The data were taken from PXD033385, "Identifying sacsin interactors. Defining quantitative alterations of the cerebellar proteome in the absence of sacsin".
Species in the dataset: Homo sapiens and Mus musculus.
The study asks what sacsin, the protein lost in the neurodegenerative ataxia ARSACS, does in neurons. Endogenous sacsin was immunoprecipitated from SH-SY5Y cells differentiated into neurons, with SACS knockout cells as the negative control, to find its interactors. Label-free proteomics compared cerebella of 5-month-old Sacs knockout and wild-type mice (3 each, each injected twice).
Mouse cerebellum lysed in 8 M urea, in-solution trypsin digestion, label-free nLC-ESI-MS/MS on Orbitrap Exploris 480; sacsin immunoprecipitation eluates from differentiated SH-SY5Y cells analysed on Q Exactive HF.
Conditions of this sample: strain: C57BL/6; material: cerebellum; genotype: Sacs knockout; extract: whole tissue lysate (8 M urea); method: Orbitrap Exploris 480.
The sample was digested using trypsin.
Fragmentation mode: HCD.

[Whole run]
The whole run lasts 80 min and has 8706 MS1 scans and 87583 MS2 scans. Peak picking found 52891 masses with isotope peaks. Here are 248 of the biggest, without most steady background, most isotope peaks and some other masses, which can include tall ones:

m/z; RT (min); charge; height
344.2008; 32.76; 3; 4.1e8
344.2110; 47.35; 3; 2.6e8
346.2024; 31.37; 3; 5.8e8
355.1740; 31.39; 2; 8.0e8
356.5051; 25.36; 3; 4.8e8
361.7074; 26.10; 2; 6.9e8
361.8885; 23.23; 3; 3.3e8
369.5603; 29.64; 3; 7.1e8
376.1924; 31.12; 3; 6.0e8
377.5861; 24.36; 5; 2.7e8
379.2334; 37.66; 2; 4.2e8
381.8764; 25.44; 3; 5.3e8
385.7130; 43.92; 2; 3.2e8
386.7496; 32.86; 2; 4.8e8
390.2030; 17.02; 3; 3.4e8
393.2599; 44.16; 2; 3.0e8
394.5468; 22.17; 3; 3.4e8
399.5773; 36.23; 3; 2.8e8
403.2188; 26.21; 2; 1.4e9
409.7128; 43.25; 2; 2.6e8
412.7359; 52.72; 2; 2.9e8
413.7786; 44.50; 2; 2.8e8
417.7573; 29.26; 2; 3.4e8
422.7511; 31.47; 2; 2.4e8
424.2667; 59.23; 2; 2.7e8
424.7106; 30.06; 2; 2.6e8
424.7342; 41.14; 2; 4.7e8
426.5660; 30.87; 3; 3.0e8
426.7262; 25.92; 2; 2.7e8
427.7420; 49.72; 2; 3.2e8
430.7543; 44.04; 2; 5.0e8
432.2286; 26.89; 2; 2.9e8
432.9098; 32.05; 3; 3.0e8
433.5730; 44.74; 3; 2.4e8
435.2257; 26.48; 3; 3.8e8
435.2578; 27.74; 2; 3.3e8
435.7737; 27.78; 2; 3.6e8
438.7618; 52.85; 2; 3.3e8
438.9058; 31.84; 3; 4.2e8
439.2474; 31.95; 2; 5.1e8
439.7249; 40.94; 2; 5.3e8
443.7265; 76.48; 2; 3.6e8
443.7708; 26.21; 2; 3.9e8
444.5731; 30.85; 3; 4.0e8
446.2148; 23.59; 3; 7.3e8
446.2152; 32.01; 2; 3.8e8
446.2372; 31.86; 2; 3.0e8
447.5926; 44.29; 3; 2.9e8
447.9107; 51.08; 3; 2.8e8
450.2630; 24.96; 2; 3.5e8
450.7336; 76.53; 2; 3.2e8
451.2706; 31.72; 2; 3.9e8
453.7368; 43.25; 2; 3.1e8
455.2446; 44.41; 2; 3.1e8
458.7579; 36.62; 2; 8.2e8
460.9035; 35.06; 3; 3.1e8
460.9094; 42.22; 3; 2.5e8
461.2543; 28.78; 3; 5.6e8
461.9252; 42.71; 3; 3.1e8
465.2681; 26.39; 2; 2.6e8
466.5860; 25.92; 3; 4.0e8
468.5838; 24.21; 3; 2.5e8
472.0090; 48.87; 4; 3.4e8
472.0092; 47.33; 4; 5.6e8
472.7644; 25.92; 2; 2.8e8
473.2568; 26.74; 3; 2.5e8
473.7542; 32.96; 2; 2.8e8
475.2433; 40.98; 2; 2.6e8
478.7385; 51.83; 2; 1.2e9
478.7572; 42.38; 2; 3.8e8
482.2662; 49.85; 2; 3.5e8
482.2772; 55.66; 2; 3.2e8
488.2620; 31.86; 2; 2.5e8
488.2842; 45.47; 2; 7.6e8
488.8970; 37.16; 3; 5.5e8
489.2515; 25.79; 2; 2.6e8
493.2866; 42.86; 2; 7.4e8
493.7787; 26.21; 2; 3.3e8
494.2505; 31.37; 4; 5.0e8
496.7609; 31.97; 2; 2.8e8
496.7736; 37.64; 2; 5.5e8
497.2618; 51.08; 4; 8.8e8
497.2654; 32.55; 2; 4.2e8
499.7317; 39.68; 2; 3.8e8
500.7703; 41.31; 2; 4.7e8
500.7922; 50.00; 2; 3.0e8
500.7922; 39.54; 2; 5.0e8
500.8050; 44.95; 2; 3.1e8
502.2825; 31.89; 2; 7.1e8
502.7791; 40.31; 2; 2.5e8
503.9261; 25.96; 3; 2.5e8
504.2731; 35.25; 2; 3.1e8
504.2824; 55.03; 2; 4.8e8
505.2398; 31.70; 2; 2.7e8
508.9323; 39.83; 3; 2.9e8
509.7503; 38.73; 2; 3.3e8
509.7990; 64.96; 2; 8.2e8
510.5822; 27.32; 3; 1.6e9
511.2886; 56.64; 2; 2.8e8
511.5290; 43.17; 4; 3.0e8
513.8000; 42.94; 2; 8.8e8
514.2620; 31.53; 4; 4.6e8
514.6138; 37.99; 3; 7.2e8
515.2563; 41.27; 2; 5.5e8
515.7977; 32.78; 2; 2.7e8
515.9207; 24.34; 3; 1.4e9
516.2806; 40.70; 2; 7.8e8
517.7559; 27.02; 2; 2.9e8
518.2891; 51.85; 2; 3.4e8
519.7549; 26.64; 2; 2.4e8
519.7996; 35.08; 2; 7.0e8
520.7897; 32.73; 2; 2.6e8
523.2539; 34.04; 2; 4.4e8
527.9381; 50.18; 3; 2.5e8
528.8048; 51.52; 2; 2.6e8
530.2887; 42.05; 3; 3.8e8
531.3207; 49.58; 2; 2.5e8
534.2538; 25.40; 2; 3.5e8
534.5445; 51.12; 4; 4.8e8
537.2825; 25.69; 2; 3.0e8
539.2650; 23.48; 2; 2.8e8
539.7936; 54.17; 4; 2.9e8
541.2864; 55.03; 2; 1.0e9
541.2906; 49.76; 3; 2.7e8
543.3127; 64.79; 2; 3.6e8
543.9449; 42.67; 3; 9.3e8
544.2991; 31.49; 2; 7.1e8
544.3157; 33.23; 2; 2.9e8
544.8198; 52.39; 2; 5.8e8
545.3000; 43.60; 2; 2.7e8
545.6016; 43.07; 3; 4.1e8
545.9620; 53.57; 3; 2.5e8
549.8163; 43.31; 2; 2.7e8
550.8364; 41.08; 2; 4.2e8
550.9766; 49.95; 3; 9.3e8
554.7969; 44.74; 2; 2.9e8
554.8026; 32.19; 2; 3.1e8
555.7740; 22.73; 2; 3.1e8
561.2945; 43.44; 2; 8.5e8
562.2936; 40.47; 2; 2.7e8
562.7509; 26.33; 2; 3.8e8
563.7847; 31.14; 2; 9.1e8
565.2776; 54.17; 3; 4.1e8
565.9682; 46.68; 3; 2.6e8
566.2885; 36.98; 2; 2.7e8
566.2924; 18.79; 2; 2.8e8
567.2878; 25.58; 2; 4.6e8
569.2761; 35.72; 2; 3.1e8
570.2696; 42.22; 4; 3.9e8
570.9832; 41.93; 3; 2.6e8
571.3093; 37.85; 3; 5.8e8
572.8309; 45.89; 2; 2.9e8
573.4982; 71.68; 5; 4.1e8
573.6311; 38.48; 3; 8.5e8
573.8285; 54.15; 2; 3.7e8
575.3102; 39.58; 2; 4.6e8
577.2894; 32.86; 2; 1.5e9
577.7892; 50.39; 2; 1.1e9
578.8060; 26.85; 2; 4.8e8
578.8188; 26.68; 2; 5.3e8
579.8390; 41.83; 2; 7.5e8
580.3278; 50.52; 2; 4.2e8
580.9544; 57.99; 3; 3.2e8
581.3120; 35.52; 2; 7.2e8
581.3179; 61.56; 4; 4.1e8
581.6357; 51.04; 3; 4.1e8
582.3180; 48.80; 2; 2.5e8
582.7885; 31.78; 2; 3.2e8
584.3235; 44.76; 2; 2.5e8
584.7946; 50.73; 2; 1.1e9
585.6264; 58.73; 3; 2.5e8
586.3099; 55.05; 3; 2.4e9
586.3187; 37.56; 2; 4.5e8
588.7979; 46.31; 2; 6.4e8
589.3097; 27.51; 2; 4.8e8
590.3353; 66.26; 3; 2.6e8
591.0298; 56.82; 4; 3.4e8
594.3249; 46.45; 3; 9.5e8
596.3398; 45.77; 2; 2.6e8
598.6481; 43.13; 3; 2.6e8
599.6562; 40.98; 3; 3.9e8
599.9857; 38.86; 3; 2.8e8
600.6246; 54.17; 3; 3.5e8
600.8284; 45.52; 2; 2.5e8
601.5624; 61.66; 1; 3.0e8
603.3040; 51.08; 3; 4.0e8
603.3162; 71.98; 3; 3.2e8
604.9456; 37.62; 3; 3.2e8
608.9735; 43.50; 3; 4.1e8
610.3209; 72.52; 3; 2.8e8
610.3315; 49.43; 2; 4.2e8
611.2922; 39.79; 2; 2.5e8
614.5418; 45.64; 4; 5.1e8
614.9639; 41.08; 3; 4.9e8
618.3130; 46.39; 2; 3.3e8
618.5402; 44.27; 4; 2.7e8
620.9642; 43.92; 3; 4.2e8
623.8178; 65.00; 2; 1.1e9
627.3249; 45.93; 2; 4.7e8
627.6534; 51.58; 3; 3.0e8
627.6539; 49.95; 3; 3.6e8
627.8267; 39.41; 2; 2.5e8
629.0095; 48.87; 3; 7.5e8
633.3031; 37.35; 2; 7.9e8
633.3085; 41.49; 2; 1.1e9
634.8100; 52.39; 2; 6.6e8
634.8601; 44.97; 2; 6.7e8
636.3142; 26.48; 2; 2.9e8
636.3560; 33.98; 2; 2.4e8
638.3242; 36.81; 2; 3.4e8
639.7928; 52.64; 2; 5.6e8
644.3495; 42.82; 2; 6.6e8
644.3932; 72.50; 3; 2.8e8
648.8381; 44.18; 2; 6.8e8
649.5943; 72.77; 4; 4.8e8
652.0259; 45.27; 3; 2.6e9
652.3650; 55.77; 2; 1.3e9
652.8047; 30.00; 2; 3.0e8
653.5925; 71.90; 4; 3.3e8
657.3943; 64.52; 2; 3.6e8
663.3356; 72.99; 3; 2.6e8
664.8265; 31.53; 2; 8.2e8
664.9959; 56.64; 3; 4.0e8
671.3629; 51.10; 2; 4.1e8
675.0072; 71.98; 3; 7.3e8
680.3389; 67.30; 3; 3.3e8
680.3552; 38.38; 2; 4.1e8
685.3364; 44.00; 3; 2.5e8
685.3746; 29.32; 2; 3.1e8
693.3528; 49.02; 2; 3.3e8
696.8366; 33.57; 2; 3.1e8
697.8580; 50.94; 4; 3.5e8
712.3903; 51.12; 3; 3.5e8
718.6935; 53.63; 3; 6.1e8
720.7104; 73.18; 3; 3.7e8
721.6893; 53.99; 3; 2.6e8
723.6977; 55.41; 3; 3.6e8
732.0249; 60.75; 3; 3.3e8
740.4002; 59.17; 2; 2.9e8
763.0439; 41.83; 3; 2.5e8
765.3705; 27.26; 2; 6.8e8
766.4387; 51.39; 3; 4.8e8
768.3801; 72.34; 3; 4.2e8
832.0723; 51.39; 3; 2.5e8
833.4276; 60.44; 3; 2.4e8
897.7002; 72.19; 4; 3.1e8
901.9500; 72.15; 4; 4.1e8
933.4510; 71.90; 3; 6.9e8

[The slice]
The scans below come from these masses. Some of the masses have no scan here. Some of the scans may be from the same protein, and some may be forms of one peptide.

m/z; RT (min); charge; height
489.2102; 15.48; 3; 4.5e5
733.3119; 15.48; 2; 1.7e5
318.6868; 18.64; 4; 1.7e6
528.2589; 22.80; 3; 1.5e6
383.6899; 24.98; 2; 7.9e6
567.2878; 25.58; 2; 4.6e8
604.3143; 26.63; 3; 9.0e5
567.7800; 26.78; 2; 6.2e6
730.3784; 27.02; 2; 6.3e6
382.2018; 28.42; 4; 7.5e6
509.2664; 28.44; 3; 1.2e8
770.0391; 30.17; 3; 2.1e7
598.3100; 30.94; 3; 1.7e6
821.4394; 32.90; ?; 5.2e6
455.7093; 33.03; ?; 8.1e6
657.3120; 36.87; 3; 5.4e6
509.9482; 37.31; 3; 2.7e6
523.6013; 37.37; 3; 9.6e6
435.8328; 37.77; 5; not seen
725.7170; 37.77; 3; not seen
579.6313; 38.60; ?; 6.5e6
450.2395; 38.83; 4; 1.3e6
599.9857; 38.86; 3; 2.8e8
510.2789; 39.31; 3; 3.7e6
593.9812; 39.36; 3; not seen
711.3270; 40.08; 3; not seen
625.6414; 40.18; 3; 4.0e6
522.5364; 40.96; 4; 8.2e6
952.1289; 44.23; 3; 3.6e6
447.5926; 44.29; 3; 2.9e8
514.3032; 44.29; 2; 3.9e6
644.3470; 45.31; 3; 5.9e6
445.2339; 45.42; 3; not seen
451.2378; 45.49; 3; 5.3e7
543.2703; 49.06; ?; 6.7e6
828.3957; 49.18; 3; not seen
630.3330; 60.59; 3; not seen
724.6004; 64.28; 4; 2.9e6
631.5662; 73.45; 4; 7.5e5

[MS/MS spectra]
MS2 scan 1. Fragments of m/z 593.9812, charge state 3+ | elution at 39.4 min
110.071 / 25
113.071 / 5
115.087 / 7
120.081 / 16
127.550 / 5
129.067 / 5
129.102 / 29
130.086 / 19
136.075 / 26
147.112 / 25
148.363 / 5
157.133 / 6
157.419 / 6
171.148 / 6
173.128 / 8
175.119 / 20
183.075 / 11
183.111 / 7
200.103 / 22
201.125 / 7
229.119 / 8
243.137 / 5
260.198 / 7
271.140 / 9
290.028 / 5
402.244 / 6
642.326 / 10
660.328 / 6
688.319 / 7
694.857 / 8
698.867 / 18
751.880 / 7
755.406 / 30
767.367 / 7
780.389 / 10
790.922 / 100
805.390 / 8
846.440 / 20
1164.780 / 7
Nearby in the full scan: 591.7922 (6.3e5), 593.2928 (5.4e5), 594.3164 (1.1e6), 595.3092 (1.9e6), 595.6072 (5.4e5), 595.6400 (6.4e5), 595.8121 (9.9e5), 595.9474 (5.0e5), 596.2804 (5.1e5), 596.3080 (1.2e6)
Sequences that fit:
* AQALLE[Dehydrated]RDGLAEEVQR	20%
* AQALLERD[Dehydrated]GLAEEVQR	15%
Assigned peaks for the first candidate: y1 = 175.119, b2-NH3 = 183.075, b2 = 200.103, internal EV-CO = 201.125, internal EV = 229.119, b3 = 271.140, y3 = 402.244, y11++ = 642.326, y5 = 660.328, y12++ = 698.867, y13++ = 755.406, y14++ = 790.922, y15-NH3++ = 846.440

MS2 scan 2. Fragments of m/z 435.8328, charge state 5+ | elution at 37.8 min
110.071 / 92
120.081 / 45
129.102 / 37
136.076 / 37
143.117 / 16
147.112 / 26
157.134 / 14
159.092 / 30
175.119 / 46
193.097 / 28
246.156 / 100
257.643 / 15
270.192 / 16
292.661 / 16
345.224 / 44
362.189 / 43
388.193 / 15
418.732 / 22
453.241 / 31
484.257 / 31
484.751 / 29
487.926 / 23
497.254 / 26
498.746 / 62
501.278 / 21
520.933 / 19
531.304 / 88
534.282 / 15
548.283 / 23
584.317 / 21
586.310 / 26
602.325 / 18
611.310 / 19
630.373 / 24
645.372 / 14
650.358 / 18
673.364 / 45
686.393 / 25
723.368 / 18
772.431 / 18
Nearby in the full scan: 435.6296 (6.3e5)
Sequences that fit:
* RINMAHLC[Carbamidomethyl]VIGSHAVNGVAR	99%
Assigned peaks: imm H = 110.071, y1 = 175.119, y2 = 246.156, b2 = 270.192, y3 = 345.224, b6++ = 362.189, b7++ = 418.732, y10++ = 484.257, b13+++ = 497.254, b8++ = 498.746, b14+++ = 520.933, b9++ = 548.283, b5 = 586.310, y7 = 686.393, b6 = 723.368

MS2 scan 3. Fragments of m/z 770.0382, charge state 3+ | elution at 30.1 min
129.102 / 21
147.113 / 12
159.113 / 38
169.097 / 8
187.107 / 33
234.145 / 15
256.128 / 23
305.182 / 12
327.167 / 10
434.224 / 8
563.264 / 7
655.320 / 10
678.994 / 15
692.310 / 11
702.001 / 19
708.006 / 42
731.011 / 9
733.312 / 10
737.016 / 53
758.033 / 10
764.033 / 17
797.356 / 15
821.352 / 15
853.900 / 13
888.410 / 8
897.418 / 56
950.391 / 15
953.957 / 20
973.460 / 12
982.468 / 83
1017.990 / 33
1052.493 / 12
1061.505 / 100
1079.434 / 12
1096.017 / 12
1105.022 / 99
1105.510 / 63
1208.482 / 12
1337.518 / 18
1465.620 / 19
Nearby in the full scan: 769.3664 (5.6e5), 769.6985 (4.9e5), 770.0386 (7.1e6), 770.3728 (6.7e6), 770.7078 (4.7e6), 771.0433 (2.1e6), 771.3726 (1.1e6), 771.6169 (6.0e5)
Sequences that fit:
* VSSAGLSLKKEEEEEEEEASK	99%
Assigned peaks: y1-H2O = 129.102, y1 = 147.113, a2 = 159.113, b2-H2O = 169.097, b2 = 187.107, y2 = 234.145, b3-H2O = 256.128, y3 = 305.182, b4-H2O = 327.167, y4 = 434.224, y5 = 563.264, y18+++ = 678.994, y6 = 692.310, y19+++ = 708.006, y12++ = 733.312, y20+++ = 737.016, parent-H2O+++ = 764.033, y13++ = 797.356, y7 = 821.352, y14++ = 853.900, y15-H2O++ = 888.410, y15++ = 897.418, y8 = 950.391, y16++ = 953.957, y17-H2O++ = 973.460, y17++ = 982.468, y18++ = 1017.990, y19-H2O++ = 1052.493, y19++ = 1061.505, y9 = 1079.434, y20-H2O++ = 1096.017, y20++ = 1105.022, y10 = 1208.482, y11 = 1337.518, y12 = 1465.620

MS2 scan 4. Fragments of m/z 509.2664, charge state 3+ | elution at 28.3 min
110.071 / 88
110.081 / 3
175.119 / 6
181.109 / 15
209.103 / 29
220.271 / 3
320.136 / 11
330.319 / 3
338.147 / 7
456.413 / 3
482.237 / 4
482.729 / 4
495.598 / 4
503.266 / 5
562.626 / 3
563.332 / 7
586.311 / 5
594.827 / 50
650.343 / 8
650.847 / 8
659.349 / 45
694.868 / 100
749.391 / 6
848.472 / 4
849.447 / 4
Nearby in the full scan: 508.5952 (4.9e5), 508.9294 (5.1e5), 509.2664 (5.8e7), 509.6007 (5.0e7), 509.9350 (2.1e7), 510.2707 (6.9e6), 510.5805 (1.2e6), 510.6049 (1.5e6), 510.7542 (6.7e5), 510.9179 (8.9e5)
Sequences that fit:
* HAEPSRVGELFQR	99%
Assigned peaks: imm H = 110.071, y1 = 175.119, a2 = 181.109, b2 = 209.103, b3-H2O = 320.136, b3 = 338.147, b9++ = 482.237, parent-H2O+++ = 503.266, y4 = 563.332, y10-NH3++ = 586.311, y10++ = 594.827, y11-H2O++ = 650.343, y11-H2O++ 13C = 650.847, y11++ = 659.349, y12++ = 694.868, y6 = 749.391, y7 = 848.472

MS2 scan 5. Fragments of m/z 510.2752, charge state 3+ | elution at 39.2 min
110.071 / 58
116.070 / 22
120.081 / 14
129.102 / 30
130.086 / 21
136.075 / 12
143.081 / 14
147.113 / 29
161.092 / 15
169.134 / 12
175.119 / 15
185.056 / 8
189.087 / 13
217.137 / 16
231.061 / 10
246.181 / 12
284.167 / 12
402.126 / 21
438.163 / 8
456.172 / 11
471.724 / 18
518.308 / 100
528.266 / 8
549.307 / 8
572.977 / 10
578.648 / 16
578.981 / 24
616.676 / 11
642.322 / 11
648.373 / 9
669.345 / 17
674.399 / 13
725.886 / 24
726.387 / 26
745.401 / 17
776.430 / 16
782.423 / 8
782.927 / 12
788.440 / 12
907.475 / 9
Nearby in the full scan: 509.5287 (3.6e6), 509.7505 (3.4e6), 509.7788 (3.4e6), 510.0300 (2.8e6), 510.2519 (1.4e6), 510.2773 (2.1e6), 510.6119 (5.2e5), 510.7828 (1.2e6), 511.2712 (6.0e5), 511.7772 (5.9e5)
Sequences that fit:
* HLREYQDLLN[Deamidated]VK	80%
Assigned peaks: imm H = 110.071, y1-H2O = 129.102, y1-NH3 = 130.086, imm Y = 136.075, y1 = 147.113, y2 = 246.181, b7++ = 471.724, b8++ = 528.266, b10++ = 642.322

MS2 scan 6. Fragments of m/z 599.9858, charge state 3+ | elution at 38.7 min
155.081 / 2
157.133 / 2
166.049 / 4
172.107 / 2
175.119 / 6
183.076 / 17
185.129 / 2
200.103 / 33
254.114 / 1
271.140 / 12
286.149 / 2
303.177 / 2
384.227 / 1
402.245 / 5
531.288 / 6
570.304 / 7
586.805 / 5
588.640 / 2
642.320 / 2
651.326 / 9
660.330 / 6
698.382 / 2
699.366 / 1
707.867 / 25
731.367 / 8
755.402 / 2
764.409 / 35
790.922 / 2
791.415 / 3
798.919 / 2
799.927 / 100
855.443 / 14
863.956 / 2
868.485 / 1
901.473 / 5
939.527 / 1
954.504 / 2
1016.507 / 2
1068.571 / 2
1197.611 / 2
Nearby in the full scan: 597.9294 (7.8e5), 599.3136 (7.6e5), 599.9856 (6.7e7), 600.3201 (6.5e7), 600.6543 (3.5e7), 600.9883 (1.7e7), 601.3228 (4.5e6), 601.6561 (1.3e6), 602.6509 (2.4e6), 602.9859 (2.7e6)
Sequences that fit:
* AQALLERDGLAEEVQR	99%
Assigned peaks: internal AL-CO = 157.133, a2 = 172.107, y1 = 175.119, b2-NH3 = 183.076, internal AL = 185.129, b2 = 200.103, b3-NH3 = 254.114, b3 = 271.140, y2-NH3 = 286.149, y2 = 303.177, b4 = 384.227, y3 = 402.245, y4 = 531.288, y10++ = 586.805, y5-H2O = 642.320, y11++ = 651.326, y5 = 660.330, y12++ = 707.867, y6 = 731.367, y13-H2O++ = 755.402, y13++ = 764.409, y14-H2O++ = 790.922, y14-NH3++ = 791.415, y14++ = 799.927, y15-NH3++ = 855.443, y15++ = 863.956, y8 = 901.473, b9 = 954.504, y9 = 1016.507

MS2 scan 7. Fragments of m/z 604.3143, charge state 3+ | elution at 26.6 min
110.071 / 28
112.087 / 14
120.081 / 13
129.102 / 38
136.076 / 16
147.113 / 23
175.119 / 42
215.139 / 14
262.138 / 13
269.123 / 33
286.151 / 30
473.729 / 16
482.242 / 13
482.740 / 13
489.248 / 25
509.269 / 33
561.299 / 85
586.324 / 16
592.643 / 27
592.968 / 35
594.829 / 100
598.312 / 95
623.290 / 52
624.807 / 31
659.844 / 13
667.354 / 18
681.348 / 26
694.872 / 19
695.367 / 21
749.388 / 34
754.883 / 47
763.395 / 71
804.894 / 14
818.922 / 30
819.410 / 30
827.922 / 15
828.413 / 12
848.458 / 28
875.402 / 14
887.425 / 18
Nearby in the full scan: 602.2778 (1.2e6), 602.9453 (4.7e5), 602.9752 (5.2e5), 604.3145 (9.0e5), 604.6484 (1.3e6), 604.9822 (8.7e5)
Relative to scan 4, the neutral mass is about 285.14 Da heavier. Recurring here: scan 4's y1, y6, y7, y10++ and y12++. Moved by the same mass, divided by the ion's charge: that scan's b3 to 623.290 (b5 here), b9++ to 624.807 (b11++ here).
Sequences that fit:
* Q[Deamidated]RHAEPSRVGELFQR	98%
Assigned peaks: imm H = 110.071, imm R-NH3 = 112.087, imm F = 120.081, y1 = 175.119, b2-NH3 = 269.123, b2 = 286.151, b8-NH3++ = 473.729, b8++ = 482.242, b8++ 13C = 482.740, y13+++ = 509.269, y14+++ = 561.299, y10++ = 594.829, parent-H2O+++ = 598.312, b5 = 623.290, b11++ = 624.807, b12++ = 681.348, y12++ = 694.872, y12++ 13C = 695.367, y6 = 749.388, b13++ = 754.883, y13++ = 763.395, b14++ = 818.922, y7 = 848.458

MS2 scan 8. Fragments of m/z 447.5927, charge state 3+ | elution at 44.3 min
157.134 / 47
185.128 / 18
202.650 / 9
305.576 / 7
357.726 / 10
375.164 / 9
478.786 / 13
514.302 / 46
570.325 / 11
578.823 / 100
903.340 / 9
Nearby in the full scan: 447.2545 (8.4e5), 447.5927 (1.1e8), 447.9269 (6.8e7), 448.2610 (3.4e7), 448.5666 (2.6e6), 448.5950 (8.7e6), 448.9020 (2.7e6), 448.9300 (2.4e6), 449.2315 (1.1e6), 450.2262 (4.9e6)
Sequences that fit:
* ALEAELAALRQR	90%
Assigned peaks: a2 = 157.134, b2 = 185.128, y6++ = 357.726, y8++ = 478.786, y9++ = 514.302, y10++ = 578.823

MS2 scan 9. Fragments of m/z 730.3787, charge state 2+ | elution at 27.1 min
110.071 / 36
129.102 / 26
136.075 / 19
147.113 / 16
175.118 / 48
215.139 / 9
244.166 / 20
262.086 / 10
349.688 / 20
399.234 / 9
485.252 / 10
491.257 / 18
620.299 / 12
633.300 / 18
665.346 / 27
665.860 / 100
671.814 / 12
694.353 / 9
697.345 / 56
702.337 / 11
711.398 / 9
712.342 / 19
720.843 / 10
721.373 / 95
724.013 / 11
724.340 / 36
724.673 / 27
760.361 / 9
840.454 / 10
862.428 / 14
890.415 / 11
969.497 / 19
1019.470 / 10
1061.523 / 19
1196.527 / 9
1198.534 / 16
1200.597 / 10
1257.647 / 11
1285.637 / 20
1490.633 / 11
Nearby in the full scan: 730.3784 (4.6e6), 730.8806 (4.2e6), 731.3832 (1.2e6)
Sequences that fit:
* ELRAQLEEASSAR	99%
Assigned peaks: y1 = 175.118, a2 = 215.139, b3 = 399.234, b8++ = 485.252, y5 = 491.257, y6 = 620.299, y12++ = 665.860, parent-H2O++ = 721.373, b7 = 840.454, y8 = 862.428, b8 = 969.497, y10 = 1061.523, y11-NH3 = 1200.597, a12 = 1257.647, b12 = 1285.637

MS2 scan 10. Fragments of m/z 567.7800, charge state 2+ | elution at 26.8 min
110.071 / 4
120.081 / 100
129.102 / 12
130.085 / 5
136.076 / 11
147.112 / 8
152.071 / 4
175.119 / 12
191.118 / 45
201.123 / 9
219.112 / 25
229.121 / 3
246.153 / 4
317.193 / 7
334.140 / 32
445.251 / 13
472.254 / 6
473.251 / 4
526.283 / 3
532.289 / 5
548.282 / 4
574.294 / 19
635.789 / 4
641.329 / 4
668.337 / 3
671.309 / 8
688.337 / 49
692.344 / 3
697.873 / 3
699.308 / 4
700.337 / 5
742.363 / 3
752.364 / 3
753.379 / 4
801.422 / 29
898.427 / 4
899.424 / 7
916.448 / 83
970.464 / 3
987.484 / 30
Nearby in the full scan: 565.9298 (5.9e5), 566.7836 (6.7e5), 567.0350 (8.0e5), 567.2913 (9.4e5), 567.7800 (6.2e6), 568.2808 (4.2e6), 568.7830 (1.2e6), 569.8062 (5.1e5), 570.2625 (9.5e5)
Sequences that fit:
* FAN[Deamidated]LNEQAAR	99%
Assigned peaks: imm F = 120.081, y1 = 175.119, a2 = 191.118, b2 = 219.112, y2 = 246.153, y3 = 317.193, b3 = 334.140, y4 = 445.251, y5 = 574.294, y6-NH3 = 671.309, y6 = 688.337, y7 = 801.422, y8-NH3 = 899.424, y8 = 916.448, y9-NH3 = 970.464, y9 = 987.484

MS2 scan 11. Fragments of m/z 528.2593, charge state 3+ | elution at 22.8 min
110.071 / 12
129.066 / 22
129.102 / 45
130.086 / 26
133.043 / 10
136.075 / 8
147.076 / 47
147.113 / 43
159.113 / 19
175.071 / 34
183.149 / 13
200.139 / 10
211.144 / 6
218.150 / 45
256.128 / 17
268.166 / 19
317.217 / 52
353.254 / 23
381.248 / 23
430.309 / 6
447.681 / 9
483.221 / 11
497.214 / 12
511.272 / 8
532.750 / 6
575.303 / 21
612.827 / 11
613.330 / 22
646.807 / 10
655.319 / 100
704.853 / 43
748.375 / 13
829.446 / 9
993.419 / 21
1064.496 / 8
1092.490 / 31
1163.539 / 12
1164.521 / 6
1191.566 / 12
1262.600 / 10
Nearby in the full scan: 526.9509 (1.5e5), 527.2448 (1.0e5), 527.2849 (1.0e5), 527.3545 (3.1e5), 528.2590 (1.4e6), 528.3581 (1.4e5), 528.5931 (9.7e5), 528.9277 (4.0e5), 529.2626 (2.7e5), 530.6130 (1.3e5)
Sequences that fit:
* SSVC[Carbamidomethyl]QNGRDYVVAK	99%
Assigned peaks: y1-H2O = 129.102, y1-NH3 = 130.086, imm C(cam) = 133.043, imm Y = 136.075, a2 = 147.076, y1 = 147.113, y3++ = 159.113, b2 = 175.071, y2-H2O = 200.139, y2 = 218.150, b3-H2O = 256.128, y3 = 317.217, y9++ = 511.272, y10++ = 575.303, y11-NH3++ = 646.807, y11++ = 655.319, y12++ = 704.853, y13++ = 748.375

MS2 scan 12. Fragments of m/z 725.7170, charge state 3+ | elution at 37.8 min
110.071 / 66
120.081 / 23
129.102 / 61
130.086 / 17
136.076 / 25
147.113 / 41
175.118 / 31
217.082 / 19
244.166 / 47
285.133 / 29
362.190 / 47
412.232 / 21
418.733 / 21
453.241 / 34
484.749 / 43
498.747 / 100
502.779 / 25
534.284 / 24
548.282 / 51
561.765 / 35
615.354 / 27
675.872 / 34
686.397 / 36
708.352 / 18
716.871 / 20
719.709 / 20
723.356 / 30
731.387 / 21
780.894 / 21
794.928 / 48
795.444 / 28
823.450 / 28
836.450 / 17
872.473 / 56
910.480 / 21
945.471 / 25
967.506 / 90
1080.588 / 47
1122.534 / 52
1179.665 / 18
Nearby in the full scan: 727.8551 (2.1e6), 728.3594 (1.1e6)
Same neutral mass as scan 2, at another charge and at about the same time. Shared peaks include scan 2's b6++, b7++, b8++, b9++, y1 and y7.
Sequences that fit:
* RINMAHLC[Carbamidomethyl]VIGSHAVNGVAR	99%
Assigned peaks: imm H = 110.071, y1 = 175.118, b6++ = 362.190, y8++ = 412.232, b7++ = 418.733, b8++ = 498.747, b9++ = 548.282, y6 = 615.354, y7 = 686.397, parent-H2O+++ = 719.709, b14++ = 780.894, y8 = 823.450, b7 = 836.450, y9 = 910.480, y10 = 967.506, y11 = 1080.588, y12 = 1179.665

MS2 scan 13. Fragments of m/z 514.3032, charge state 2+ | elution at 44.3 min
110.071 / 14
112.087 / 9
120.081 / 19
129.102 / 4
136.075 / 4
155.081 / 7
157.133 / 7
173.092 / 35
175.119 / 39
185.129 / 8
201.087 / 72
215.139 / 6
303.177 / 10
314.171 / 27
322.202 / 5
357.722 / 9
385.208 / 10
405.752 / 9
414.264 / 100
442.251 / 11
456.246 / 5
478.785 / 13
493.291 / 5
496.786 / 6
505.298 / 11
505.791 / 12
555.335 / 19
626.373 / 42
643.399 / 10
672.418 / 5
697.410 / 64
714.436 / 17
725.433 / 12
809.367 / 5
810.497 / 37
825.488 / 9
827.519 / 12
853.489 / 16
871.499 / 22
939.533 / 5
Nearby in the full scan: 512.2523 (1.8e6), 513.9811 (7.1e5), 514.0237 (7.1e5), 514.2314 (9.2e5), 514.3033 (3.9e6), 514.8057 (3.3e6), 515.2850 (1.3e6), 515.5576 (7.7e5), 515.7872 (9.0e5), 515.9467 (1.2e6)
Sequences that fit:
* AELAALRQR	99%
Assigned peaks: imm R-NH3 = 112.087, internal LA-CO = 157.133, a2 = 173.092, y1 = 175.119, internal LA = 185.129, b2 = 201.087, y2 = 303.177, b3 = 314.171, y5++ = 322.202, y6++ = 357.722, b4 = 385.208, y7-NH3++ = 405.752, y7++ = 414.264, y3-NH3 = 442.251, b5 = 456.246, y8++ = 478.785, parent-H2O++ = 505.298, parent-NH3++ = 505.791, y4-NH3 = 555.335, y5-NH3 = 626.373, y5 = 643.399, y6-NH3 = 697.410, y6 = 714.436, b7 = 725.433, y7-NH3 = 810.497, a8 = 825.488, y7 = 827.519, b8 = 853.489, y8-NH3 = 939.533

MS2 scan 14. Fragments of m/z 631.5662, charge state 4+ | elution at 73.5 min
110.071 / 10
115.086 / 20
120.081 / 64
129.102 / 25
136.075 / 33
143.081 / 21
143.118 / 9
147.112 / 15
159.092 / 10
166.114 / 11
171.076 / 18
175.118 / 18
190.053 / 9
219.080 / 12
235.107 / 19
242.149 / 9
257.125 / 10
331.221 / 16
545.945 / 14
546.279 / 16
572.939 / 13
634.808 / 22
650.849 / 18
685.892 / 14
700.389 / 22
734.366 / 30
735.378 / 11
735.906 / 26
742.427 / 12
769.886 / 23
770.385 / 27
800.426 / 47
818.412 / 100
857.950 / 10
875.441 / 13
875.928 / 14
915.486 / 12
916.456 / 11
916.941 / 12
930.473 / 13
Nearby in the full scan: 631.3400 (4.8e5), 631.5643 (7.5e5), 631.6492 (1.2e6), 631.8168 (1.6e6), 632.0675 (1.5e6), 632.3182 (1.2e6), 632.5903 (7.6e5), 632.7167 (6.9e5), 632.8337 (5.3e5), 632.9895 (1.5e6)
Sequences that fit:
* DFNVGDYIEAVLDRNLAENISR	60%
Assigned peaks: imm F = 120.081, imm Y = 136.075, y1 = 175.118, a2 = 235.107, y11++ = 650.849, y12++ = 700.389, y13++ = 735.906, y14++ = 800.426

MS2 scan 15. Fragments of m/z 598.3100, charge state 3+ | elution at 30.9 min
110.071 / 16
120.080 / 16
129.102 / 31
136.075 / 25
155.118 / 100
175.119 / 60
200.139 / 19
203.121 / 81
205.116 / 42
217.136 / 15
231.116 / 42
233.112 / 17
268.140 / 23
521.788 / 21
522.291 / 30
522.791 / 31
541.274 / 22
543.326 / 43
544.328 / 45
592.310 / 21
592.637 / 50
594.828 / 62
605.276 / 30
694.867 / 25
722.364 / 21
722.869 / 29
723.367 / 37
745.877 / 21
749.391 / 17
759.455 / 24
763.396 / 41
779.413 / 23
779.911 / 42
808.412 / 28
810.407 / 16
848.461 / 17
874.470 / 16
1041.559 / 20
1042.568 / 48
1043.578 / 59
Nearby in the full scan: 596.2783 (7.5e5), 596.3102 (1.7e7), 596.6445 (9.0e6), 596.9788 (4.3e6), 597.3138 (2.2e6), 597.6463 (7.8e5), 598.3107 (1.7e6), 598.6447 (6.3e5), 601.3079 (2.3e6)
Compared with scan 7, this peptide measures about 18.01 Da lighter. Recurring here: scan 7's y1, y6, y7, y10++, y12++ and y13++. Shifted by that mass, divided by the ion's charge: that scan's b2 to 268.140, b5 to 605.276, b13++ to 745.877.
Sequences that fit:
* [Gln->pyro-Glu]-QRHAEPSRVGELFQR	99%
Assigned peaks: imm H = 110.071, imm F = 120.080, y1 = 175.119, b2 = 268.140, parent-H2O+++ = 592.310, parent-NH3+++ = 592.637, y10++ = 594.828, b5 = 605.276, y12++ = 694.867, b13++ = 745.877, y6 = 749.391, y13++ = 763.396, y7 = 848.461

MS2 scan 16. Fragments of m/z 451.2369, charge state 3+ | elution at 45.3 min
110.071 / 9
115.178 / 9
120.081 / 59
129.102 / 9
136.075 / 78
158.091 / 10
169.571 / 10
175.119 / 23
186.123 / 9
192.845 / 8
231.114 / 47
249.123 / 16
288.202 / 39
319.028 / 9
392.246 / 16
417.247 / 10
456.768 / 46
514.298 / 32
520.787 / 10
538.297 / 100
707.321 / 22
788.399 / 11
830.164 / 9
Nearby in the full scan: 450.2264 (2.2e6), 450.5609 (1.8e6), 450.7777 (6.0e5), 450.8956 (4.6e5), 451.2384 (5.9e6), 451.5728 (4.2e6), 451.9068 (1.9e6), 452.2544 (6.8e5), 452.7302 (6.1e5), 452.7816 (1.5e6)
Sequences that fit:
* EFYERLPELR	99%
Assigned peaks: imm F = 120.081, imm Y = 136.075, y1-NH3 = 158.091, y1 = 175.119, a2 = 249.123, y2 = 288.202, y6++ = 392.246, y3 = 417.247, y7++ = 456.768, y4 = 514.298, y8++ = 538.297, b5-H2O = 707.321

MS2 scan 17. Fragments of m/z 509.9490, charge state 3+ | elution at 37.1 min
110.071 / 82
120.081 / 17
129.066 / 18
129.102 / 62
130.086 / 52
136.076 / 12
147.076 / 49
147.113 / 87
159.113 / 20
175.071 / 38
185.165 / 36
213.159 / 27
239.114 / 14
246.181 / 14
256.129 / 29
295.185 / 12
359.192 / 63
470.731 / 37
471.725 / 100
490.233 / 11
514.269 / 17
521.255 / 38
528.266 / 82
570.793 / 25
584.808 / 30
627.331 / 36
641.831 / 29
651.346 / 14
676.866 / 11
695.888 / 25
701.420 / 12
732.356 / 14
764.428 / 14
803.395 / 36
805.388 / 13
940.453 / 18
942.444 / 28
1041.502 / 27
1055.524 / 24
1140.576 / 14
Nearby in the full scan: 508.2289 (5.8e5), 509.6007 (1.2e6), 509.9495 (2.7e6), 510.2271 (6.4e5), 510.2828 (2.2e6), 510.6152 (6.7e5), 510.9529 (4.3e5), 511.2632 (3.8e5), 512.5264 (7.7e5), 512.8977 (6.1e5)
Sequences that fit:
* HLREYQDLLNVK	99%
Assigned peaks: imm H = 110.071, y1-H2O = 129.102, y1-NH3 = 130.086, imm Y = 136.076, y1 = 147.113, y2 = 246.181, b7++ = 471.725, b8++ = 528.266, b9++ = 584.808, b10++ = 641.831, y11++ = 695.888, y6 = 701.420, b7 = 942.444, b8 = 1055.524
Likely also present: SSVLVTHAELMPDK [z=3] - b2 = 175.071, y3 = 359.192, y4 = 490.233, y6 = 732.356, y7 = 803.395, y8 = 940.453, y9 = 1041.502, y10 = 1140.576

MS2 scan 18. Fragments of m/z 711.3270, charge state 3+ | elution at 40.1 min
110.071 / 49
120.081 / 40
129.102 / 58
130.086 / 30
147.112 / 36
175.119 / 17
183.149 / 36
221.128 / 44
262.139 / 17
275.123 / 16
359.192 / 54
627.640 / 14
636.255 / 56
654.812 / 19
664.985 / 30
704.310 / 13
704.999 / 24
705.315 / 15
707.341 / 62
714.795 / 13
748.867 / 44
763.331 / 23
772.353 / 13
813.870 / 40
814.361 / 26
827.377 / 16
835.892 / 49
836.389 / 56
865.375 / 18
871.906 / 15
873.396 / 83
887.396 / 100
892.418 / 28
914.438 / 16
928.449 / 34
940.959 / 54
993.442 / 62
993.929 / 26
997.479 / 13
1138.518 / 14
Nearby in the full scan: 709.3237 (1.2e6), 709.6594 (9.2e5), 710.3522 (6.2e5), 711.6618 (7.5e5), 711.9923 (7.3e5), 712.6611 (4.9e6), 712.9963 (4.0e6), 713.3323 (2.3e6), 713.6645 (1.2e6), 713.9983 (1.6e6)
Sequences that fit:
* FGC[Carbamidomethyl]RDPVRTC[Carbamidomethyl]FETFPDK	90%
Assigned peaks: imm F = 120.081, y1-H2O = 129.102, y1-NH3 = 130.086, y1 = 147.112, y2 = 262.139, y3 = 359.192, b5 = 636.255, parent-H2O+++ = 705.315, y12++ = 748.867, b12++ = 763.331, b13++ = 813.870, b7-H2O = 814.361, b14++ = 887.396, b16++ = 993.442

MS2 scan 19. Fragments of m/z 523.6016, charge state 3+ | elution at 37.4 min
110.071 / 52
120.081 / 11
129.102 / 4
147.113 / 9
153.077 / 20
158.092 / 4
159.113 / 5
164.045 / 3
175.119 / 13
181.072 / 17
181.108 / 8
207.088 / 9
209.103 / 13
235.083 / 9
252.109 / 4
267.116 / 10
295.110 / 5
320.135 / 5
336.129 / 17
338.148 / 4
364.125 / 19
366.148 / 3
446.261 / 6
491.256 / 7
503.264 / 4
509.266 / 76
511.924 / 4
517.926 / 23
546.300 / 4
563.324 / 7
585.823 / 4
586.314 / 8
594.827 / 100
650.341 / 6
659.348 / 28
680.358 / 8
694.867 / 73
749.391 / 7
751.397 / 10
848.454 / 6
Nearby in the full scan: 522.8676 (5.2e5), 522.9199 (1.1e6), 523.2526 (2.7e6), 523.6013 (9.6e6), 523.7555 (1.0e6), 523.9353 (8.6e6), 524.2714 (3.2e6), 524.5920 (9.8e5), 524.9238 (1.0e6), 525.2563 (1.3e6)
Relative to scan 4, the neutral mass is about 43.01 Da heavier. The peaks in common include scan 4's y1, y4, y6, y7, y10++, y11++ and y12++. Moved by the same mass: that scan's b2 to 252.109.
Sequences that fit:
* [Carbamyl]-HAEPSRVGELFQR	85%
Assigned peaks: imm H = 110.071, imm F = 120.081, a1 = 153.077, y1-NH3 = 158.092, y1 = 175.119, b1 = 181.072, b2 = 252.109, parent-NH3+++ = 517.926, y9++ = 546.300, y4 = 563.324, y10-H2O++ = 585.823, y10-NH3++ = 586.314, y10++ = 594.827, y11-H2O++ = 650.341, y11++ = 659.348, y12++ = 694.867, y6 = 749.391, y7 = 848.454

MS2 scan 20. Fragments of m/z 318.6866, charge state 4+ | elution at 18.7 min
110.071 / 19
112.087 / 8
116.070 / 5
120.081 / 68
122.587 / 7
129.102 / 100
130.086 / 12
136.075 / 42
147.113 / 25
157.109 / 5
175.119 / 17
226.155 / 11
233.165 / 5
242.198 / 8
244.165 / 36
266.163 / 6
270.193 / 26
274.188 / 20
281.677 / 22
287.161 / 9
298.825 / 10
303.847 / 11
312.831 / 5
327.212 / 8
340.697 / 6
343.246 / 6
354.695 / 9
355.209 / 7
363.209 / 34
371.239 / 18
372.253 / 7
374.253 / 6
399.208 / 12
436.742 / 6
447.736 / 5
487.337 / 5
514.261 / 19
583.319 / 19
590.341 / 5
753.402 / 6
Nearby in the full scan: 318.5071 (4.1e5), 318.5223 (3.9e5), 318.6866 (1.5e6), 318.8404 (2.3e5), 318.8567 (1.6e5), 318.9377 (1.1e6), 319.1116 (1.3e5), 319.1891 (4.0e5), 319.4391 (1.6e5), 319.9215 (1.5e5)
Sequences that fit:
* HKPNIYFKPK	99%
Assigned peaks: imm H = 110.071, imm F = 120.081, y2++ = 122.587, y1-H2O = 129.102, y1-NH3 = 130.086, imm Y = 136.075, y1 = 147.113, y2-H2O = 226.155, y2 = 244.165, b2 = 266.163, b5-NH3++ = 287.161, y7+++ = 303.847, b3 = 363.209, b5 = 590.341, b6 = 753.402

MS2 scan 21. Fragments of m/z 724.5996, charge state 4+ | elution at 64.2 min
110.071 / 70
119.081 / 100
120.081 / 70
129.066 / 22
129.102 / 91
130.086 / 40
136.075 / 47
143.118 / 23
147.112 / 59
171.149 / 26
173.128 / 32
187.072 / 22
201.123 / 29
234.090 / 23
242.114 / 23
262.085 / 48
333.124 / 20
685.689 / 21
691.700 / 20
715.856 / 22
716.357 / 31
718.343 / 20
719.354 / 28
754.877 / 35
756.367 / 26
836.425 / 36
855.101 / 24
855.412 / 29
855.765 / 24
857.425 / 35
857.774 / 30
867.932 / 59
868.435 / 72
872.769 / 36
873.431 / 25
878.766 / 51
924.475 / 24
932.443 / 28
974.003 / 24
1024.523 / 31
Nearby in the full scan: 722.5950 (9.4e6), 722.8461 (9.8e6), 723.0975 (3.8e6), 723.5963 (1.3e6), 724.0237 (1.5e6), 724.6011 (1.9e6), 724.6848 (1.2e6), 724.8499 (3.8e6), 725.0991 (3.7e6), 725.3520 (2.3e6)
Sequences that fit:
* TC[Carbamidomethyl]AYTNHTVLPEALERWPVSM[Oxidation]FEK	90%
Assigned peaks: imm H = 110.071, imm F = 120.081, y1-H2O = 129.102, y1-NH3 = 130.086, imm Y = 136.075, y1 = 147.112, internal TV-CO = 173.128, internal TV = 201.123, a2 = 234.090, b2 = 262.085, b3 = 333.124, y11++ = 719.354, y12++ = 754.877, y6 = 756.367, y21+++ = 855.101, y14++ = 867.932, y14++ 13C = 868.435, y22+++ = 878.766, y15++ = 924.475, y16++ = 974.003, y17++ = 1024.523

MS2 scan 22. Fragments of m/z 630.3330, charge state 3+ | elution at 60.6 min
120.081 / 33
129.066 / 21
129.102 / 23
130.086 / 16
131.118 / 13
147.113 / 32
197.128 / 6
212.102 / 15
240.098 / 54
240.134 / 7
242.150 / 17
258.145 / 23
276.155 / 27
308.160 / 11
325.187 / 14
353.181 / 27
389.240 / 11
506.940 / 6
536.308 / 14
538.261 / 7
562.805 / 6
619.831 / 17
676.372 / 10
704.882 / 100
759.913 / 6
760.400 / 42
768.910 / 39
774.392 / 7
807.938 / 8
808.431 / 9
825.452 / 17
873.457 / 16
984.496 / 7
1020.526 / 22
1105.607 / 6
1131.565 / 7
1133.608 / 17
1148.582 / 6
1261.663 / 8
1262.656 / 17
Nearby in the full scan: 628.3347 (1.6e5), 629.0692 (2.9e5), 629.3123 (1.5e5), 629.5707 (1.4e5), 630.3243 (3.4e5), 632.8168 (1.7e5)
Sequences that fit:
* [Glu->pyro-Glu]-EQLQGLNDRFAVFIEK	75%
Assigned peaks: imm F = 120.081, y1-H2O = 129.102, y1-NH3 = 130.086, y1 = 147.113, a2 = 212.102, b2 = 240.098, internal QL = 242.150, y2-H2O = 258.145, y2 = 276.155, a3 = 325.187, b3 = 353.181, y3 = 389.240, y4 = 536.308, b5 = 538.261, y9++ = 562.805, y10++ = 619.831, y11++ = 676.372, y12++ = 704.882, y13-H2O++ = 759.913, y13-NH3++ = 760.400, y13++ = 768.910, y14++ = 825.452

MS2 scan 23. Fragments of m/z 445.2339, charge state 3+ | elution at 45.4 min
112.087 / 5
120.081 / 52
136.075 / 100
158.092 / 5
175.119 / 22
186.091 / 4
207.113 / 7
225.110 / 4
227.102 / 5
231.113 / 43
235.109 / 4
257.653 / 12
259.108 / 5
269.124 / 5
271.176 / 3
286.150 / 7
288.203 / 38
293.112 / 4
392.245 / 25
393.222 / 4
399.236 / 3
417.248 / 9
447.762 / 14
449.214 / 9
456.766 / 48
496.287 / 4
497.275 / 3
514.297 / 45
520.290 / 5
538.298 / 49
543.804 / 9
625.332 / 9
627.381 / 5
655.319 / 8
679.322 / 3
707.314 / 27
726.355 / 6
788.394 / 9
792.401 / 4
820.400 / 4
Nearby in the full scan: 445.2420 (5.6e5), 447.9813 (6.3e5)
Against scan 16, this peptide measures about 18.01 Da lighter. Shared peaks include that scan's y1, y2, y3, y4, y6++, y7++ and y8++.
Sequences that fit:
* [Glu->pyro-Glu]-EFYERLPELR	75%
Assigned peaks: imm R-NH3 = 112.087, imm F = 120.081, imm Y = 136.075, y1-NH3 = 158.092, y1 = 175.119, internal PE = 227.102, a2 = 231.113, y4++ = 257.653, b2 = 259.108, y2-NH3 = 271.176, internal ER = 286.150, y2 = 288.203, internal YE = 293.112, y6++ = 392.245, y3-H2O = 399.236, y3 = 417.248, y7-H2O++ = 447.762, internal YER = 449.214, y7++ = 456.766, y4-H2O = 496.287, y4-NH3 = 497.275, y4 = 514.297, y8++ = 538.298, y5 = 627.381, a5 = 679.322, b5 = 707.314, a6 = 792.401, b6 = 820.400

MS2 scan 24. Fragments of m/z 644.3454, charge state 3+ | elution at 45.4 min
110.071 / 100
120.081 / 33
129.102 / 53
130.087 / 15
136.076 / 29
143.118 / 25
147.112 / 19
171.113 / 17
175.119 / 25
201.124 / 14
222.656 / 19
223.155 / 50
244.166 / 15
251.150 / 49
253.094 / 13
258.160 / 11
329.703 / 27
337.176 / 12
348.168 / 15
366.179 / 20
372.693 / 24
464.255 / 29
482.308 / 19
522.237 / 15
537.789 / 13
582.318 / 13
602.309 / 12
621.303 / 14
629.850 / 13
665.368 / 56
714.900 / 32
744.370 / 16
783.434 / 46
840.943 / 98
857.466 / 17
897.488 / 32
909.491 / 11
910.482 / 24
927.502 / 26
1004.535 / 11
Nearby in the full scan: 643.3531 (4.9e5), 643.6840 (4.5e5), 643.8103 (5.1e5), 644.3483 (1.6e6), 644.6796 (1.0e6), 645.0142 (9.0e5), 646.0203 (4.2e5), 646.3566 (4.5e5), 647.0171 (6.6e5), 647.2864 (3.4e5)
Sequences that fit:
* HLDHVAALFPGDVDRLR	99%
Assigned peaks: imm H = 110.071, imm F = 120.081, internal VA-CO = 143.118, internal VA = 171.113, y1 = 175.119, y3++ = 222.656, a2 = 223.155, b2 = 251.150, internal DH = 253.094, y5++ = 329.703, b6++ = 337.176, b3-H2O = 348.168, b3 = 366.179, b7++ = 372.693, y8++ = 464.255, y9++ = 537.789, b5 = 602.309, y11++ = 629.850, y12++ = 665.368, y13++ = 714.900, b7 = 744.370, y14++ = 783.434, y15++ = 840.943, b8 = 857.466, y16++ = 897.488, y8-H2O = 909.491, y8-NH3 = 910.482, y8 = 927.502, b9 = 1004.535

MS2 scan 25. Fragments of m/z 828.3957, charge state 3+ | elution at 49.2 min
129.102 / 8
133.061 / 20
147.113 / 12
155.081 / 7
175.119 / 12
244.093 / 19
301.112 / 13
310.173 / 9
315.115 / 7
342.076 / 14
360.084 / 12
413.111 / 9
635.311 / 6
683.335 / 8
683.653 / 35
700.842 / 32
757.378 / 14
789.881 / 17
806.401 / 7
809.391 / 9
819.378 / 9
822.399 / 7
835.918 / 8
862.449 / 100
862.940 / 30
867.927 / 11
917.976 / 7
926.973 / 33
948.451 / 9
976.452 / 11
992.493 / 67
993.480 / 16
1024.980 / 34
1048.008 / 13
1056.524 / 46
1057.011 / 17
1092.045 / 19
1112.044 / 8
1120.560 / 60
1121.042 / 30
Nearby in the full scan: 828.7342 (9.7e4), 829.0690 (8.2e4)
Sequences that fit:
* DQGAQMEPLLPTRNDEEAVVDR	90%
Assigned peaks: y1 = 175.119, b2 = 244.093, b3 = 301.112, y12++ = 700.842, y13++ = 757.378, parent-H2O+++ = 822.399, y15++ = 862.449, y16-H2O++ = 917.976, y16++ = 926.973, y17++ = 992.493, y18++ = 1056.524, y19++ = 1092.045, y20-NH3++ = 1112.044, y20++ = 1120.560

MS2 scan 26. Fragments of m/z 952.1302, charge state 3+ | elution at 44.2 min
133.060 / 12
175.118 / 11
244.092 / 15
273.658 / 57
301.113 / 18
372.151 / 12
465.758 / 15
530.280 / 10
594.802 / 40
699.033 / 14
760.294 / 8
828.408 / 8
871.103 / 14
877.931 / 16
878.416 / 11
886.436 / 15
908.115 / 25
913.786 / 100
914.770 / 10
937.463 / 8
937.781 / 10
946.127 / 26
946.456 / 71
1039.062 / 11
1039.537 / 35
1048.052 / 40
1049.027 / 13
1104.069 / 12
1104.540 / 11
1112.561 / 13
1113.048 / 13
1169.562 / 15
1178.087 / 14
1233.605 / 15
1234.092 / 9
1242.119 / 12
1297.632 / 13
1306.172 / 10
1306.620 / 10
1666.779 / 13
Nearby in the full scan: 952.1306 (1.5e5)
Against scan 25, the neutral mass is about 371.20 Da heavier. Recurring here: scan 25's b2, b3 and y1. Moved by the same mass, divided by the ion's charge: scan 25's y12++ to 886.436 (y16++ here), y15++ to 1048.052 (y19++ here), y16++ to 1112.561 (y20++ here), y17++ to 1178.087 (y21++ here), y18++ to 1242.119 (y22++ here).
Sequences that fit:
* DQGAQMEPLLPTRNDEEAVVDRGGTR	90%
Assigned peaks: y1 = 175.118, b2 = 244.092, y5++ = 273.658, b3 = 301.113, b4 = 372.151, y9++ = 465.758, y10++ = 530.280, y11++ = 594.802, b7 = 760.294, y24+++ = 871.103, y16-NH3++ = 877.931, y16++ = 886.436, y25+++ = 913.786, parent-H2O+++ = 946.127, parent-NH3+++ = 946.456, y19-NH3++ = 1039.537, y19++ = 1048.052, y20++ = 1112.561, y21-NH3++ = 1169.562, y21++ = 1178.087, y22-NH3++ = 1233.605, y22++ = 1242.119, y24-NH3++ = 1297.632, b15 = 1666.779

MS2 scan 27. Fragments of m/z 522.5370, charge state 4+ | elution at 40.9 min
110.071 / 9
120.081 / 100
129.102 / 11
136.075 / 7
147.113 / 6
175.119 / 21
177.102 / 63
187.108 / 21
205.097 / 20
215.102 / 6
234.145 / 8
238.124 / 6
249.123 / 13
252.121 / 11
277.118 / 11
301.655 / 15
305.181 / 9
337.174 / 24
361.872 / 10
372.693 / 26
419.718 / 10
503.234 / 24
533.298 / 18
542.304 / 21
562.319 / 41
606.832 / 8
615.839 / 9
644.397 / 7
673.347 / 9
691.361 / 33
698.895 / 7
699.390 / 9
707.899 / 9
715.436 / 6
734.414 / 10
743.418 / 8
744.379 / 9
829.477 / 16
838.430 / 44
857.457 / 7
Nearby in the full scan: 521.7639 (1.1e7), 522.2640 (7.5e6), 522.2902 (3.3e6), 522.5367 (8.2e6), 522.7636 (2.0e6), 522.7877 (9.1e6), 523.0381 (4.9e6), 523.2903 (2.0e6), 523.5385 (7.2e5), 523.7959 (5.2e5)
Compared with scan 24, this peptide measures about 156.10 Da heavier. The peaks in common include that scan's b6++, b7, b7++, b8 and y1. Shifted by that mass, divided by the ion's charge: scan 24's y8++ to 542.304 (y9++ here), y9++ to 615.839 (y10++ here), y11++ to 707.899 (y12++ here), y12++ to 743.418 (y13++ here).
Sequences that fit:
* HLDHVAALFPGDVDRLRR	90%
Assigned peaks: imm H = 110.071, imm F = 120.081, y1 = 175.119, internal DV-CO = 187.108, internal DV = 215.102, b4++ = 252.121, b5++ = 301.655, b6++ = 337.174, y9+++ = 361.872, b7++ = 372.693, b4 = 503.234, y9-H2O++ = 533.298, y9++ = 542.304, y10-H2O++ = 606.832, y10++ = 615.839, b6 = 673.347, y12-H2O++ = 698.895, y12-NH3++ = 699.390, y12++ = 707.899, y5 = 715.436, y13-H2O++ = 734.414, y13++ = 743.418, b7 = 744.379, b8 = 857.457
Likely also present: GFFEGSIASK [z=2] - y1 = 147.113, b2 = 205.097, y2 = 234.145, y3 = 305.181, y6 = 562.319, y7 = 691.361, y8 = 838.430

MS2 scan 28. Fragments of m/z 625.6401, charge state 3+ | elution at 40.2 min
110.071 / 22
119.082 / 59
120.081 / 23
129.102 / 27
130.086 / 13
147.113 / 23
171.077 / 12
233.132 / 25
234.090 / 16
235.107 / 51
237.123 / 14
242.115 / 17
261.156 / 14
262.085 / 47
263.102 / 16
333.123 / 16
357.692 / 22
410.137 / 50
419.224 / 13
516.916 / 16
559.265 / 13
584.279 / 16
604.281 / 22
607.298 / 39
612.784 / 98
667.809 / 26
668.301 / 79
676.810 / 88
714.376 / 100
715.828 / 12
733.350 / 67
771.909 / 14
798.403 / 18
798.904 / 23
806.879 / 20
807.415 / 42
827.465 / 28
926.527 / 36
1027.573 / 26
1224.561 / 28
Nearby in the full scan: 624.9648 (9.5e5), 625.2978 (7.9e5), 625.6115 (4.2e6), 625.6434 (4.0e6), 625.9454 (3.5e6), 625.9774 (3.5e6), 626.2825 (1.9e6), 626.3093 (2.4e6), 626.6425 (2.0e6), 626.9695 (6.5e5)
Relative to scan 21, this peptide measures about 1020.47 Da lighter. The peaks in common include scan 21's b2 and b3. Shifted by that mass, divided by the ion's charge: that scan's y14++ to 357.692 (y6++ here).
Sequences that fit:
* TC[Carbamidomethyl]AYTNHTVLPEALER	90%
Assigned peaks: imm H = 110.071, a2 = 234.090, b2 = 262.085, b3 = 333.123, y6++ = 357.692, y6 = 714.376, y13++ = 771.909, y14-H2O++ = 798.403, y14-NH3++ = 798.904, y14++ = 807.415, y7 = 827.465, y8 = 926.527, y9 = 1027.573

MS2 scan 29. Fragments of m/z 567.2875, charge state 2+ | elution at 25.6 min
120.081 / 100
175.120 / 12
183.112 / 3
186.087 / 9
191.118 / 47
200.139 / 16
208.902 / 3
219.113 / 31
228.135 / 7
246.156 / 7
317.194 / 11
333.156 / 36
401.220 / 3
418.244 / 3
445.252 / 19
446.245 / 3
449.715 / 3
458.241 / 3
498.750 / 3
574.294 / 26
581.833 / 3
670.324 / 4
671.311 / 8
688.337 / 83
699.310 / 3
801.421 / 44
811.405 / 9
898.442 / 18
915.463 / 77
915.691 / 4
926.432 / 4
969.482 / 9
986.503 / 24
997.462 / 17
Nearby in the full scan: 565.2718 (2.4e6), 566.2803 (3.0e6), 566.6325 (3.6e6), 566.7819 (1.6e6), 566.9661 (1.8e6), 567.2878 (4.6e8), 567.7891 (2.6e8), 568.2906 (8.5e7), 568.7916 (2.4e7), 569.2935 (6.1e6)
Relative to scan 10, the neutral mass is about 0.98 Da lighter. Recurring here: scan 10's b2, y1, y2, y3, y4, y5, y6 and y7. Shifted by that mass: scan 10's b3 to 333.156, y8 to 915.463, y9 to 986.503.
Sequences that fit:
* FANLNEQAAR	99%
Assigned peaks: imm F = 120.081, y1 = 175.120, internal AN = 186.087, a2 = 191.118, internal NL-CO = 200.139, b2 = 219.113, internal NL = 228.135, y2 = 246.156, y3 = 317.194, b3 = 333.156, a4 = 418.244, y4 = 445.252, b4 = 446.245, y8++ = 458.241, y5 = 574.294, y6-H2O = 670.324, b6-H2O = 671.311, y6 = 688.337, y7 = 801.421, y8-NH3 = 898.442, y8 = 915.463, y9-NH3 = 969.482, y9 = 986.503

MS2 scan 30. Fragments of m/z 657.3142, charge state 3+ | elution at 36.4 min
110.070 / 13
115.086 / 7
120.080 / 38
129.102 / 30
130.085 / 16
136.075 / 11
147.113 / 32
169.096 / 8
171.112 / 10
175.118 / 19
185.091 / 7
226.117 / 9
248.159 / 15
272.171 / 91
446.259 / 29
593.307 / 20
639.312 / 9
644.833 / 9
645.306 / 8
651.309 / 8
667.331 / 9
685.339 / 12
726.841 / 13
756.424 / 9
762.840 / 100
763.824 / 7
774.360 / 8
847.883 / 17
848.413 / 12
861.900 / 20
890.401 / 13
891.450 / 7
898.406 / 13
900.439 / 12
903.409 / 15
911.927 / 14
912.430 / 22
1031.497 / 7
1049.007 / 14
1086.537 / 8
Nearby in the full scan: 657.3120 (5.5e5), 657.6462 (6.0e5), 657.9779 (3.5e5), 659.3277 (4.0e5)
Sequences that fit:
* FGEIREC[Carbamidomethyl]MVMRDPTTK	90%
Assigned peaks: imm F = 120.080, y1-H2O = 129.102, y1-NH3 = 130.085, y1 = 147.113, y2 = 248.159, y4 = 446.259, parent-H2O+++ = 651.309, b12++ = 762.840, y7 = 848.413, b14++ = 861.900, b15-H2O++ = 903.409, y15++ = 911.927, b15++ = 912.430

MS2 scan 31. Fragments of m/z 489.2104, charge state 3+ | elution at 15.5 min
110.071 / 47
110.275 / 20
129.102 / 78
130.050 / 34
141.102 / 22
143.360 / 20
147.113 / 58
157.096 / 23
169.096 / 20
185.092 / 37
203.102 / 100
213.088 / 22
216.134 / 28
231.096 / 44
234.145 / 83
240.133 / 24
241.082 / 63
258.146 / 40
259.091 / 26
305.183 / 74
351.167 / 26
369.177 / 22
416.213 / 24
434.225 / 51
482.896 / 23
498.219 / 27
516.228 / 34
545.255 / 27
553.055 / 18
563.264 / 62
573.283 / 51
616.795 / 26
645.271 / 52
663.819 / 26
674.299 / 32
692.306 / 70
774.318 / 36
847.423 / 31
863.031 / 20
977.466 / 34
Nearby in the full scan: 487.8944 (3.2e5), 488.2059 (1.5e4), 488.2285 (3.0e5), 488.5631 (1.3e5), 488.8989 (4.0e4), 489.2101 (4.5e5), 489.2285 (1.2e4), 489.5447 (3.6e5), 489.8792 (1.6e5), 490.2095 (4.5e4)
Against scan 3, this peptide measures about 842.48 Da lighter. Shared peaks include that scan's y1, y2, y3, y4, y5 and y6.
Sequences that fit:
* KEEEEEEEEASK	99%
Assigned peaks: y1-H2O = 129.102, y1 = 147.113, b3-H2O++ = 185.092, y2-H2O = 216.134, internal EE-CO = 231.096, y2 = 234.145, b2-H2O = 240.133, internal EE-H2O = 241.082, b2 = 258.146, internal EE = 259.091, y3 = 305.183, b3-H2O = 369.177, y4-H2O = 416.213, y4 = 434.225, b4-H2O = 498.219, b4 = 516.228, y5-H2O = 545.255, y5 = 563.264, b5 = 645.271, y6-H2O = 674.299, y6 = 692.306, b6 = 774.318

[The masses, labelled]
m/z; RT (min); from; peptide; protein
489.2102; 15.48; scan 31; KEEEEEEEEASK; Ina
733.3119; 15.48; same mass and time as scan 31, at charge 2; KEEEEEEEEASK; Ina
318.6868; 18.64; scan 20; HKPNIYFKPK; Drg2
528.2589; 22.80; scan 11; SSVC[Carbamidomethyl]QNGRDYVVAK; Sort1
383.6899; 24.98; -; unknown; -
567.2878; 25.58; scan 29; FANLNEQAAR; Ina
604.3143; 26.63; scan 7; Q[Deamidated]RHAEPSRVGELFQR; Ina
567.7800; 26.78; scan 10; FAN[Deamidated]LNEQAAR; Ina
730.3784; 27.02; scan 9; ELRAQLEEASSAR; Ina
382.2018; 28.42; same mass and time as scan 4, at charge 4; HAEPSRVGELFQR; Ina
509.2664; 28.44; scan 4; HAEPSRVGELFQR; Ina
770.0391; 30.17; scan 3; VSSAGLSLKKEEEEEEEEASK; Ina
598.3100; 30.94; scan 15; [Gln->pyro-Glu]-QRHAEPSRVGELFQR; Ina
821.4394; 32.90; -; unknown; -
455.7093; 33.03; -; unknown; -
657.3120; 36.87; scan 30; FGEIREC[Carbamidomethyl]MVMRDPTTK; Msi2
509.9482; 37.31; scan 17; HLREYQDLLNVK; Ina (or a close relative)
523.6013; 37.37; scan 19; [Carbamyl]-HAEPSRVGELFQR; Ina
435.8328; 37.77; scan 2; RINMAHLC[Carbamidomethyl]VIGSHAVNGVAR; Pygb
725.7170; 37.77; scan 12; RINMAHLC[Carbamidomethyl]VIGSHAVNGVAR; Pygb
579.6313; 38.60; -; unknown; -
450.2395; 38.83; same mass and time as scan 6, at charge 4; AQALLERDGLAEEVQR; Ina
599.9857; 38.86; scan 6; AQALLERDGLAEEVQR; Ina
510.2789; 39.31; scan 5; HLREYQDLLN[Deamidated]VK (uncertain); Ina (or a close relative), if the peptide is right
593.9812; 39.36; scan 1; AQALLE[Dehydrated]RDGLAEEVQR (only a guess); Ina, if the peptide is right
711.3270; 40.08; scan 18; FGC[Carbamidomethyl]RDPVRTC[Carbamidomethyl]FETFPDK; Pygb
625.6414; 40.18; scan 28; TC[Carbamidomethyl]AYTNHTVLPEALER; Pygb (or a close relative)
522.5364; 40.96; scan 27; HLDHVAALFPGDVDRLRR; Pygb
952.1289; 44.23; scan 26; DQGAQMEPLLPTRNDEEAVVDRGGTR; Slc4a10
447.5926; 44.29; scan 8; ALEAELAALRQR; Ina
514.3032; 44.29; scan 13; AELAALRQR; Ina
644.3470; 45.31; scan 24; HLDHVAALFPGDVDRLR; Pygb
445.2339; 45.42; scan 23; [Glu->pyro-Glu]-EFYERLPELR (uncertain); Pygb, if the peptide is right
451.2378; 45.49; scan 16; EFYERLPELR; Pygb
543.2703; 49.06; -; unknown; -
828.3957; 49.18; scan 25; DQGAQMEPLLPTRNDEEAVVDR; Slc4a10
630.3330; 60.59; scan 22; [Glu->pyro-Glu]-EQLQGLNDRFAVFIEK (uncertain); Ina, if the peptide is right
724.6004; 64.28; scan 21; TC[Carbamidomethyl]AYTNHTVLPEALERWPVSM[Oxidation]FEK; Pygb
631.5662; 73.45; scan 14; DFNVGDYIEAVLDRNLAENISR (uncertain); Pygb, if the peptide is right

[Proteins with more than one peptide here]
- Scans 2, 12, 16, 18, 21, 24, 27 and 28: 7 peptides of Glycogen phosphorylase, brain form (Pygb, Q8CI94). These scans cover residues 317-333, 372-395, 411-428, 439-458 and 731-740 of its 843 residues. 1 of the peptides could also come from a close relative. Scans 14 and 23 may belong here too.
- Scans 3, 4, 6, 7, 8, 9, 10, 13, 15, 17, 19, 29 and 31: 10 peptides of Alpha-internexin (Ina, P46660). These scans cover residues 121-145, 149-177, 291-300, 375-386 and 439-459 of its 501 residues. 1 of the peptides could also come from a close relative. Scans 1, 5 and 22 may belong here too.
- Scans 25 and 26: 2 peptides of Sodium-driven chloride bicarbonate exchanger (Slc4a10, Q5DTL9). These scans cover residues 5-30 of its 1118 residues.